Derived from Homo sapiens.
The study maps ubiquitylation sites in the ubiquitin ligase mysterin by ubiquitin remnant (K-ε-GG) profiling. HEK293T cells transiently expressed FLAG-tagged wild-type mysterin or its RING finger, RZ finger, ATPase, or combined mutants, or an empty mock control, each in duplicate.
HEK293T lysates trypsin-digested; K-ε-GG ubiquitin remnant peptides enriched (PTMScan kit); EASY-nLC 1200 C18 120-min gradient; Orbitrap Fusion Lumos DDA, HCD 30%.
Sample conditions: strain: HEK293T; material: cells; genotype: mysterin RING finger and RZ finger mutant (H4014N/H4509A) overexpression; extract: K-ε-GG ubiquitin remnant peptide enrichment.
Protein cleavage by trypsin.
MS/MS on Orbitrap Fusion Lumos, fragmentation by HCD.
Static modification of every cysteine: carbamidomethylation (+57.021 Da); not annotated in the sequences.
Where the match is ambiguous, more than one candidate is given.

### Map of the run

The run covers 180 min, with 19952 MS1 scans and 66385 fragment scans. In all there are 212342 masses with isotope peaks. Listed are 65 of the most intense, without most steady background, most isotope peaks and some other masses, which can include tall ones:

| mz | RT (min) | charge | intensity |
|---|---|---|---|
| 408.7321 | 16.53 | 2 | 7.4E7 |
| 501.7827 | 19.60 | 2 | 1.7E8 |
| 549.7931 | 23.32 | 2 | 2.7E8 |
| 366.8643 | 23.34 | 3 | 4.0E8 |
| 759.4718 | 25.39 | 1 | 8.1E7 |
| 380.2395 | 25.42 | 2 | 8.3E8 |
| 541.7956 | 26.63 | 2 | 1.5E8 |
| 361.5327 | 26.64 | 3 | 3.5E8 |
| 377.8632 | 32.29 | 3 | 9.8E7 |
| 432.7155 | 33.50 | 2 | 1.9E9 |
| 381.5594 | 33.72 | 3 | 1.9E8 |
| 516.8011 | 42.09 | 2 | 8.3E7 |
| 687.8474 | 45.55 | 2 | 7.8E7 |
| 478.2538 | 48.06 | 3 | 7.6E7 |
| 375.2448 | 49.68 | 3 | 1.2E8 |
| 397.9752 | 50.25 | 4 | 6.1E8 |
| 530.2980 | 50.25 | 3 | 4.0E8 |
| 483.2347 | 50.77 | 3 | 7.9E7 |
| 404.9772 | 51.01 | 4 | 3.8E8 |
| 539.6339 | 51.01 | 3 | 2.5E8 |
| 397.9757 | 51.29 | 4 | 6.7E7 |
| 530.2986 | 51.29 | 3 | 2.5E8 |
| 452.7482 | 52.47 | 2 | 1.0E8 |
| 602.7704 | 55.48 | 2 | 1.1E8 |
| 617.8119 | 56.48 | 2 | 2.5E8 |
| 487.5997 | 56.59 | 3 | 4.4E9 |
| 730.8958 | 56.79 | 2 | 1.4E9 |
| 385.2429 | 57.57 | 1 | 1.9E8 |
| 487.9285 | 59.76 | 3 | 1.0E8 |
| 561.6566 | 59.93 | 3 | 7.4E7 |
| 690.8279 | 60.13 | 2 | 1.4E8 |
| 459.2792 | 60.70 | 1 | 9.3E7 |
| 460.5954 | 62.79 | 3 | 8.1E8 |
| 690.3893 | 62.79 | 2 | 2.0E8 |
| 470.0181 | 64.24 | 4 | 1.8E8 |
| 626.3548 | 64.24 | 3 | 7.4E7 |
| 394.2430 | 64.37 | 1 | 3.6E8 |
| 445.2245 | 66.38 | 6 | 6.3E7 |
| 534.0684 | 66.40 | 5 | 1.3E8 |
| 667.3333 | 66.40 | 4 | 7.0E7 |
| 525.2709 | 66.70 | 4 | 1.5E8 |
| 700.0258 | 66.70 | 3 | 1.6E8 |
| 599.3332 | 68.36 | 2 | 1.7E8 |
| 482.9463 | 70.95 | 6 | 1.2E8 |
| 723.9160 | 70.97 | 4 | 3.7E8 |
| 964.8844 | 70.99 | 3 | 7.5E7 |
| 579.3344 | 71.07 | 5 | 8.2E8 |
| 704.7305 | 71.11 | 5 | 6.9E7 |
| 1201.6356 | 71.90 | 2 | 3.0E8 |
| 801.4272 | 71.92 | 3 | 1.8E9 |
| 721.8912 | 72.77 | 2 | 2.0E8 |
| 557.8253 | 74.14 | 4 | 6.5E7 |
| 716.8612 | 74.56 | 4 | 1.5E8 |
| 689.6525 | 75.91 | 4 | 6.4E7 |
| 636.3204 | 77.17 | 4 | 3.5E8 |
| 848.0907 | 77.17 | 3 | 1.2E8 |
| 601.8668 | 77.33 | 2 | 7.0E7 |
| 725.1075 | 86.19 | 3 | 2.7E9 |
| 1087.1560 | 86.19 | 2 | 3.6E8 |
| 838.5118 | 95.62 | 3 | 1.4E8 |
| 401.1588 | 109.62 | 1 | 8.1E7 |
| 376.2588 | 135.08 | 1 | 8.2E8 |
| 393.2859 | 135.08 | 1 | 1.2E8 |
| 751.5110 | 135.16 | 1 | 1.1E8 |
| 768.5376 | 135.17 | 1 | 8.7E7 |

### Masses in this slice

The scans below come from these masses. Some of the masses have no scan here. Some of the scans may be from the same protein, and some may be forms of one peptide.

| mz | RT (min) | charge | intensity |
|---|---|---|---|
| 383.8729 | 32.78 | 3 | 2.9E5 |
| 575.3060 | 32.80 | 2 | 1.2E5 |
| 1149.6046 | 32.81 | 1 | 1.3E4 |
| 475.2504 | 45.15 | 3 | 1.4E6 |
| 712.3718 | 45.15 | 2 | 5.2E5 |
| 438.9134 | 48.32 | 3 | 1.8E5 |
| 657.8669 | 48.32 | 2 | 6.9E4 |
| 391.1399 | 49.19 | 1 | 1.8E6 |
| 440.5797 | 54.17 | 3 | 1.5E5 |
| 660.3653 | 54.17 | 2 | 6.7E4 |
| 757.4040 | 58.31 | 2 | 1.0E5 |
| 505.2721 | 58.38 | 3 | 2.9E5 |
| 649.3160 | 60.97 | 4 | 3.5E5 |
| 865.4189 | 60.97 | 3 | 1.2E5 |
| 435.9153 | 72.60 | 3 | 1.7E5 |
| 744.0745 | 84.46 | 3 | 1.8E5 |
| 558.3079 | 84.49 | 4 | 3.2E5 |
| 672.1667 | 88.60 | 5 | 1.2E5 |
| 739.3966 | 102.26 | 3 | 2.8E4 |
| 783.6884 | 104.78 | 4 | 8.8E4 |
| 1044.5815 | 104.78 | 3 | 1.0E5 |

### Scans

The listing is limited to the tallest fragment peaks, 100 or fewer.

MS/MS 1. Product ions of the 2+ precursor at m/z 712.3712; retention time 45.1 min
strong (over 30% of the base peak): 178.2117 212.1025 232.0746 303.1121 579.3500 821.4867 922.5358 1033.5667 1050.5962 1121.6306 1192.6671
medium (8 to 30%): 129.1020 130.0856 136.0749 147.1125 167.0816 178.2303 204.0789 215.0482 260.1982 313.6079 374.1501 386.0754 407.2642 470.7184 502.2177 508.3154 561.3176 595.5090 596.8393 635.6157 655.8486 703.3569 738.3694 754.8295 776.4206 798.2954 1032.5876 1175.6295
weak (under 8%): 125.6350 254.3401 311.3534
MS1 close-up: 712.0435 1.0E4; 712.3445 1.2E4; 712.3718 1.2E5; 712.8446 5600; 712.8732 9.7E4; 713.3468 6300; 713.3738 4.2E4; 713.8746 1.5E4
Candidate sequences: {"ACAAQTK[+114.0429]ATFLK": "confident, 99%"}
Protein: 26S proteasome regulatory subunit 6A (PSMC3, P17980)
Annotated peaks: 147.1125: y1 +K; 260.1982: y2 +L; 407.2642: y3 +F; 508.3154: y4 +T; 579.3500: y5 +A; 821.4867: y6 +K[+114.0429]; 922.5358: y7 +T; 1050.5962: y8 +Q; 1121.6306: y9 +A; 561.3176: y9++; 1192.6671: y10 +A; 596.8393: y10++; 232.0746: b2 +AC; 303.1121: b3 +A; 374.1501: b4 +A; 129.1020: y1-H2O; 130.0856: y1-NH3; 1032.5876: y8-H2O; 1033.5667: y8-NH3; 1175.6295: y10-NH3; 204.0789: a2; 703.3569: parent-H2O++

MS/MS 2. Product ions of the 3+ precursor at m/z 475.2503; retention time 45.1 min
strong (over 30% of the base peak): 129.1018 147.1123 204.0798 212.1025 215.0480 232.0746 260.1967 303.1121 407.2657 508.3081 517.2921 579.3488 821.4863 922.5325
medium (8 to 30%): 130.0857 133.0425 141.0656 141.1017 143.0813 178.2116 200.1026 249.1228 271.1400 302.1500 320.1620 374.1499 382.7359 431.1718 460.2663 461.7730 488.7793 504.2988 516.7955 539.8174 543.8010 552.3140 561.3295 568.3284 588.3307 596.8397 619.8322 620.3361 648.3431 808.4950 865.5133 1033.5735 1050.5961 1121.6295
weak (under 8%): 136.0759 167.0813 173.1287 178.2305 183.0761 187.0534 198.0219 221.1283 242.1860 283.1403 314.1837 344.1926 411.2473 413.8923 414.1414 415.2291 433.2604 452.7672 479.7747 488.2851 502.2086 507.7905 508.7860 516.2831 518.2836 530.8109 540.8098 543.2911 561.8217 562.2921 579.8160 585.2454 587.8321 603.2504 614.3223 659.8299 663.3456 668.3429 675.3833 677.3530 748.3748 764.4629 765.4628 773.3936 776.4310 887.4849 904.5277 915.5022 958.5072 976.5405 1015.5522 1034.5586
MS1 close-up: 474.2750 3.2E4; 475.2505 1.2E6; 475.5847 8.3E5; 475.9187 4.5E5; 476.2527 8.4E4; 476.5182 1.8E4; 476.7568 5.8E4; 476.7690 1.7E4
The same neutral mass as scan 1, at another charge and at about the same time. The peaks in common include that scan's y3, y4, y5, y6, y7, y8, y9 and y10++.
Candidate sequences: {"ACAAQTK[+114.0429]ATFLK": "confident, 99%"}
Protein: 26S proteasome regulatory subunit 6A (PSMC3, P17980)
Annotated peaks: 147.1123: y1 +K; 260.1967: y2 +L; 407.2657: y3 +F; 508.3081: y4 +T; 579.3488: y5 +A; 821.4863: y6 +K[+114.0429]; 411.2473: y6++; 922.5325: y7 +T; 461.7730: y7++; 1050.5961: y8 +Q; 1121.6295: y9 +A; 596.8397: y10++ +A; 232.0746: b2 +AC; 303.1121: b3 +A; 374.1499: b4 +A; 502.2086: b5 +Q; 603.2504: b6 +T; 129.1018: y1-H2O; 130.0857: y1-NH3; 242.1860: y2-H2O; 904.5277: y7-H2O; 452.7672: y7-H2O++; 1033.5735: y8-NH3; 516.7955: y8-H2O++; 517.2921: y8-NH3++; 552.3140: y9-H2O++; 587.8321: y10-H2O++; 588.3307: y10-NH3++; 668.3429: y11-NH3++; 585.2454: b6-H2O; 204.0798: a2; 143.0813: internal AA; 200.1026: internal AQ; 221.1283: internal TF-CO; 249.1228: internal TF; 271.1400: internal AAQ; 302.1500: internal ATF-H2O; 314.1837: internal K[+114.0429]A; 320.1620: internal ATF; 344.1926: internal TK[+114.0429]; 415.2291: internal TK[+114.0429]A; 431.1718: internal CAAQ; 543.2911: internal AQTK[+114.0429]; 133.0425: imm C(cam)

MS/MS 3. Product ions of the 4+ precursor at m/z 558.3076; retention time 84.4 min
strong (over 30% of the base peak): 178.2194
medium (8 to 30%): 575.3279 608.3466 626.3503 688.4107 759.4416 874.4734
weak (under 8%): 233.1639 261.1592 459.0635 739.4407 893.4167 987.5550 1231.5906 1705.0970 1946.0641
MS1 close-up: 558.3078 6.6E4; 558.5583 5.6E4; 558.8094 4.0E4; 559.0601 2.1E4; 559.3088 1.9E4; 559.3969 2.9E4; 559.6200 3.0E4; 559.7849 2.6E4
Candidate sequences: {"EKAPSIIFIDELDAIGTK[+114.0429]R": "probable, 90%"}
Protein: 26S proteasome regulatory subunit 6A (PSMC3, P17980)
Annotated peaks: 575.3279: y4; 688.4107: y5 +I; 759.4416: y6 +A; 874.4734: y7 +D; 987.5550: y8 +L; 626.3503: b6; 739.4407: b7 +I; 608.3466: b6-H2O

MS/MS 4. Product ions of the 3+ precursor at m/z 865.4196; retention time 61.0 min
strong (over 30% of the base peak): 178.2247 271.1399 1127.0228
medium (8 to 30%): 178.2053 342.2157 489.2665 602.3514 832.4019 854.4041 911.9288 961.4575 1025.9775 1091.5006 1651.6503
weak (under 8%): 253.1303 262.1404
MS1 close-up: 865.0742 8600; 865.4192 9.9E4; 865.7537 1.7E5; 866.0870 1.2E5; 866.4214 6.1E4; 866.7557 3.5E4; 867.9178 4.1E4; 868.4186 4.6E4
Candidate sequences: {"VK[+114.0429]AMEVDERPTEQYSDIGGLDK": "probable, 90%"}
Protein: 26S proteasome regulatory subunit 6A (PSMC3, P17980)
Annotated peaks: 262.1404: y2 +DK; 489.2665: y5 +GGL; 602.3514: y6 +I; 854.4041: y15++; 911.9288: y16++ +D; 961.4575: y17++ +V; 1025.9775: y18++ +E; 1091.5006: y19++ +M; 1127.0228: y20++ +A; 342.2157: b2 +VK[+114.0429]

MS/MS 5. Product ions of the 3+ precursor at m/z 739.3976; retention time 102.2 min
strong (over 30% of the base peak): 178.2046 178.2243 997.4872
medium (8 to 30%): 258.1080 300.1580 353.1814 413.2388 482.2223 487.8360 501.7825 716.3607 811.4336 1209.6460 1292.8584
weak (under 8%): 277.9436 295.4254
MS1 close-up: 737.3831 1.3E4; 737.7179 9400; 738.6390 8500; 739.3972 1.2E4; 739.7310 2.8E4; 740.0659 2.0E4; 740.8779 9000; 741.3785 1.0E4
Candidate sequences: {"[-17.0265]-QIQELVEAIVLPMNHK[+114.0429]EK": "probable, 85%"}
Protein: 26S proteasome regulatory subunit 6A (PSMC3, P17980)
Annotated peaks: 997.4872: y7; 1209.6460: y9 +VL; 811.4336: y13++; 353.1814: b3 +[-17.0265]-QIQ; 482.2223: b4 +E; 413.2388: internal LVEA

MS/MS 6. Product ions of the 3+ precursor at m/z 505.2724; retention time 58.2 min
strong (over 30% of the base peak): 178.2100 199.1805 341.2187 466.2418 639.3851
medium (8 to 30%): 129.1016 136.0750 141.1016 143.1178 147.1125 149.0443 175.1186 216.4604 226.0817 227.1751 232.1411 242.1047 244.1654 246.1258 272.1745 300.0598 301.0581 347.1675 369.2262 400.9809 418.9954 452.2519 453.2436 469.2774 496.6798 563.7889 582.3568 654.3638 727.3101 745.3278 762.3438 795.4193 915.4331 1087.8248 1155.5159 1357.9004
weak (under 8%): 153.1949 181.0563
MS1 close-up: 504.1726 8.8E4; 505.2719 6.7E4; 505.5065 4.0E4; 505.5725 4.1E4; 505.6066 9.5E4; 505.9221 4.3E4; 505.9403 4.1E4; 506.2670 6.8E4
Candidate sequences: {"EK[+114.0429]FENLGIQPPK": "confident, 99%"}
Protein: 26S proteasome regulatory subunit 6A (PSMC3, P17980)
Annotated peaks: 147.1125: y1 +K; 244.1654: y2 +P; 341.2187: y3 +P; 469.2774: y4 +Q; 582.3568: y5 +I; 639.3851: y6 +G; 762.3438: b5; 129.1016: y1-H2O; 452.2519: y4-NH3

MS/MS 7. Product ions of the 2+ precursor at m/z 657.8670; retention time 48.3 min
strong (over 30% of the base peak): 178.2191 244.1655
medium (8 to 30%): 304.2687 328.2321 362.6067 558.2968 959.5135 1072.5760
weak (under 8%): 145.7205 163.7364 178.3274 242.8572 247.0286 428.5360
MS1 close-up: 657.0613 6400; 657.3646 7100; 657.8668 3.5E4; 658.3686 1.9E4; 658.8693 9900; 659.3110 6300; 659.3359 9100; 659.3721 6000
Candidate sequences: {"K[+114.0429]LTELGTVDPK": "probable, 90%"}
Protein: Ras GTPase-activating-like protein IQGAP1 (IQGAP1, P46940)
Annotated peaks: 244.1655: y2 +PK; 959.5135: y9; 1072.5760: y10 +L; 328.2321: a2

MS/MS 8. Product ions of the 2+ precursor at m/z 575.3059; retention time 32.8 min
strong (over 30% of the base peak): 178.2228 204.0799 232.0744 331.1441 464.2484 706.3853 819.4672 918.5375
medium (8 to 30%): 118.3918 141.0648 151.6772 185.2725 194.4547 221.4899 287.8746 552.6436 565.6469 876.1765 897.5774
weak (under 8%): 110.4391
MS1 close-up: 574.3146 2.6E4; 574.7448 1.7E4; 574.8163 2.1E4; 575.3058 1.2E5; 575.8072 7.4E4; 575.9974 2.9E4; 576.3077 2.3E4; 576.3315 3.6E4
Candidate sequences: {"CAVIK[+114.0429]TSTR": "confident, 99%"}
Protein: 26S proteasome regulatory subunit 6A (PSMC3, P17980)
Annotated peaks: 464.2484: y4; 706.3853: y5 +K[+114.0429]; 819.4672: y6 +I; 918.5375: y7 +V; 232.0744: b2 +CA; 331.1441: b3 +V; 204.0799: a2

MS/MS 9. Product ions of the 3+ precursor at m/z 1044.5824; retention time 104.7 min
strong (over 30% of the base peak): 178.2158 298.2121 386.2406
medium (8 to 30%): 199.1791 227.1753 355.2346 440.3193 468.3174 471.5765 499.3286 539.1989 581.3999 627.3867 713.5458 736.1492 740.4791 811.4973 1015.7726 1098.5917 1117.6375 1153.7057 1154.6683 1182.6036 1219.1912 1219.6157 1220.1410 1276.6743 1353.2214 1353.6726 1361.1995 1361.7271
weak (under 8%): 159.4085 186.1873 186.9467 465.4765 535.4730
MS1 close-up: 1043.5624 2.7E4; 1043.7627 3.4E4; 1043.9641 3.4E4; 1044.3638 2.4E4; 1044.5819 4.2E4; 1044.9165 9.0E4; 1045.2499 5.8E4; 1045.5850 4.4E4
Candidate sequences: {"ILAIGLINEALDEGDAQK[+114.0429]TLQALQIPAAK": "probable, 90%"}
Protein: Ras GTPase-activating-like protein IQGAP1 (IQGAP1, P46940)
Annotated peaks: 386.2406: y4; 499.3286: y5 +I; 627.3867: y6 +Q; 740.4791: y7 +L; 811.4973: y8 +A; 1153.7057: y11 +TLQ; 1219.6157: y22++; 1361.1995: y25++ +GLI; 227.1753: b2 +IL; 298.2121: b3 +A; 468.3174: b5 +IG; 581.3999: b6 +L; 199.1791: a2; 440.3193: a5; 355.2346: internal LQI

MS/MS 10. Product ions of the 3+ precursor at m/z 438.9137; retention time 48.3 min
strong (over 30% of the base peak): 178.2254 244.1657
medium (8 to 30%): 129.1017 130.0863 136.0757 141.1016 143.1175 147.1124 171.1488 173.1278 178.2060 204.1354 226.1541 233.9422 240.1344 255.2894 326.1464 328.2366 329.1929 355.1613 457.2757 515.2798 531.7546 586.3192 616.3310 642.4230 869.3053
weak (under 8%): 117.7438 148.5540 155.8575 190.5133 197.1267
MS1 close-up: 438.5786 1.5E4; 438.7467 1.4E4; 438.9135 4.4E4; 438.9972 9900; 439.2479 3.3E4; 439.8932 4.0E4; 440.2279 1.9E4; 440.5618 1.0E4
Candidate sequences: {"K[+114.0429]LTELGTVDPK": "confident, 99%"}
Protein: Ras GTPase-activating-like protein IQGAP1 (IQGAP1, P46940)
Annotated peaks: 147.1124: y1 +K; 244.1657: y2 +P; 616.3310: y6; 457.2757: b3 +K[+114.0429]LT; 586.3192: b4 +E; 129.1017: y1-H2O; 130.0863: y1-NH3; 226.1541: y2-H2O; 328.2366: a2

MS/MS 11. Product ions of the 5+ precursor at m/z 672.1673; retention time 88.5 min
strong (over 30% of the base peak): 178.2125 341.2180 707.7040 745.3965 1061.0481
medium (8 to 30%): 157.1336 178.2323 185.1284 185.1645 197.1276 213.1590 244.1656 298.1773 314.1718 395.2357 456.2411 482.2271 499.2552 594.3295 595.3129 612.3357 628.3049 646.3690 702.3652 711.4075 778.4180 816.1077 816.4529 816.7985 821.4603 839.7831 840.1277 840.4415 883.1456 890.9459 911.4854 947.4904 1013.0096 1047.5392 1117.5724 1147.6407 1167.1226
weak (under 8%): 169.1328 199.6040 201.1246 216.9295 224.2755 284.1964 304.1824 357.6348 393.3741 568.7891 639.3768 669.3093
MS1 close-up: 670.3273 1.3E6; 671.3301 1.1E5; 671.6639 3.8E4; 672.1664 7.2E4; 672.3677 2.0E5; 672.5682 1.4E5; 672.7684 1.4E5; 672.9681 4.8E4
Against scan 6, this peptide measures about 1843.00 Da heavier. The peaks in common include scan 6's y2, y3 and y6.
Candidate sequences: {"QIQELVEAIVLPMNHK[+114.0429]EKFENLGIQPPK": "possible, 55%", "QIQELVEAIVLPMNHKEK[+114.0429]FENLGIQPPK": "unlikely, 35%"}
The doubt is over which residue is modified.
Protein: 26S proteasome regulatory subunit 6A (PSMC3, P17980)
Annotated peaks (best match): 244.1656: y2 +PK; 341.2180: y3 +P; 639.3768: y6 +GIQ; 821.4603: y13++; 1061.0481: y17++; 707.7040: y17+++; 1117.5724: y18++ +L; 745.3965: y18+++; 1167.1226: y19++ +V; 778.4180: y19+++; 816.1077: y20+++ +I; 839.7831: y21+++ +A; 499.2552: b4; 612.3357: b5 +L; 711.4075: b6 +V; 840.4415: b7 +E; 911.4854: b8 +A; 482.2271: b4-NH3; 594.3295: b5-H2O; 595.3129: b5-NH3; 157.1336: internal AI-CO; 185.1284: internal AI; 185.1645: internal LV-CO; 213.1590: internal LV; 284.1964: internal AIV; 314.1718: internal EAI

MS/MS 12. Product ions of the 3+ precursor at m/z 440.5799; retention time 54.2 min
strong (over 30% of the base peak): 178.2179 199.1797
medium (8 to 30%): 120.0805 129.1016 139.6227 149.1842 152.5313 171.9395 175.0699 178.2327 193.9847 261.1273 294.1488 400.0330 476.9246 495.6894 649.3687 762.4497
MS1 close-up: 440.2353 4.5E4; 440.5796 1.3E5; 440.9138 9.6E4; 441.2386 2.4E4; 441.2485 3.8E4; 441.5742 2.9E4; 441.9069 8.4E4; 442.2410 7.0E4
Candidate sequences: {"LLDSEIK[+114.0429]IM[+15.9949]K": "probable, 90%"}
Protein: 26S proteasome regulatory subunit 6A (PSMC3, P17980)
Annotated peaks: 294.1488: y2 +M[+15.9949]K; 649.3687: y4 +K[+114.0429]I; 762.4497: y5 +I; 129.1016: y1-H2O; 199.1797: a2

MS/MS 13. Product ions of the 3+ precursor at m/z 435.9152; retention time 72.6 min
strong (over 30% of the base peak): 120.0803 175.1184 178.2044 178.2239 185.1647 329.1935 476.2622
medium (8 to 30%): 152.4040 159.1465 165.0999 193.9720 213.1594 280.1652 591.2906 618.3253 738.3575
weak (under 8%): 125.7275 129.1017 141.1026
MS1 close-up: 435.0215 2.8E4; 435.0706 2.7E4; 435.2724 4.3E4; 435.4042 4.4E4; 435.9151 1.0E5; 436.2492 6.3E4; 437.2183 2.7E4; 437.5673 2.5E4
Candidate sequences: {"LVK[+114.0429]LFDFPGR": "confident, 99%"}
Protein: Protein RCC2 (RCC2, Q9P258)
Annotated peaks: 175.1184: y1 +R; 329.1935: y3 +PG; 165.0999: y3++; 476.2622: y4 +F; 591.2906: y5 +D; 738.3575: y6 +F; 213.1594: b2 +LV; 185.1647: a2; 618.3253: internal K[+114.0429]LFD; 120.0803: imm F

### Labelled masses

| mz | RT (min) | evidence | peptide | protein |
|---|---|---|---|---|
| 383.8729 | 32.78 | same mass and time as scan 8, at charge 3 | CAVIK[+114.0429]TSTR | PSMC3 |
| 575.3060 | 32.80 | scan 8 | CAVIK[+114.0429]TSTR | PSMC3 |
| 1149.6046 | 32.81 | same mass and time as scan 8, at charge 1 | CAVIK[+114.0429]TSTR | PSMC3 |
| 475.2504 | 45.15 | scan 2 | ACAAQTK[+114.0429]ATFLK | PSMC3 |
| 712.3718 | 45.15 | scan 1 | ACAAQTK[+114.0429]ATFLK | PSMC3 |
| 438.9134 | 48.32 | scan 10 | K[+114.0429]LTELGTVDPK | IQGAP1 |
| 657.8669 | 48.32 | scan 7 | K[+114.0429]LTELGTVDPK | IQGAP1 |
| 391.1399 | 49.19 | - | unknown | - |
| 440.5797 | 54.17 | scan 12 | LLDSEIK[+114.0429]IM[+15.9949]K | PSMC3 |
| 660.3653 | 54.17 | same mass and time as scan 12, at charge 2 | LLDSEIK[+114.0429]IM[+15.9949]K | PSMC3 |
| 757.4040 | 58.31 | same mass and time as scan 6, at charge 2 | EK[+114.0429]FENLGIQPPK | PSMC3 |
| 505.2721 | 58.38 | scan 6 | EK[+114.0429]FENLGIQPPK | PSMC3 |
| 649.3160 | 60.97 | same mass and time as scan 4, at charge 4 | VK[+114.0429]AMEVDERPTEQYSDIGGLDK | PSMC3 |
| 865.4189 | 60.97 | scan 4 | VK[+114.0429]AMEVDERPTEQYSDIGGLDK | PSMC3 |
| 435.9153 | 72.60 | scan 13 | LVK[+114.0429]LFDFPGR | RCC2 |
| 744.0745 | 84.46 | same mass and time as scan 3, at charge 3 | EKAPSIIFIDELDAIGTK[+114.0429]R | PSMC3 |
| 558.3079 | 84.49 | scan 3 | EKAPSIIFIDELDAIGTK[+114.0429]R | PSMC3 |
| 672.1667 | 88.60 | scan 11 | QIQELVEAIVLPMNHK[+114.0429]EKFENLGIQPPK (site uncertain) | PSMC3 |
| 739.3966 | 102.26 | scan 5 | [-17.0265]-QIQELVEAIVLPMNHK[+114.0429]EK | PSMC3 |
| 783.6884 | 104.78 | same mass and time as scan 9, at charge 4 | ILAIGLINEALDEGDAQK[+114.0429]TLQALQIPAAK | IQGAP1 |
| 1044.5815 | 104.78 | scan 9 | ILAIGLINEALDEGDAQK[+114.0429]TLQALQIPAAK | IQGAP1 |

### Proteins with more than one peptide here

- Scans 1, 2, 3, 4, 5, 6, 8, 11 and 12: 8 peptides of 26S proteasome regulatory subunit 6A (PSMC3, P17980). These scans cover residues 47-56, 121-129, 172-221, 239-250 and 277-295 of its 439 residues.
- Scans 7, 9 and 10: 2 peptides of Ras GTPase-activating-like protein IQGAP1 (IQGAP1, P46940). These scans cover residues 539-567 and 1465-1475 of its 1657 residues.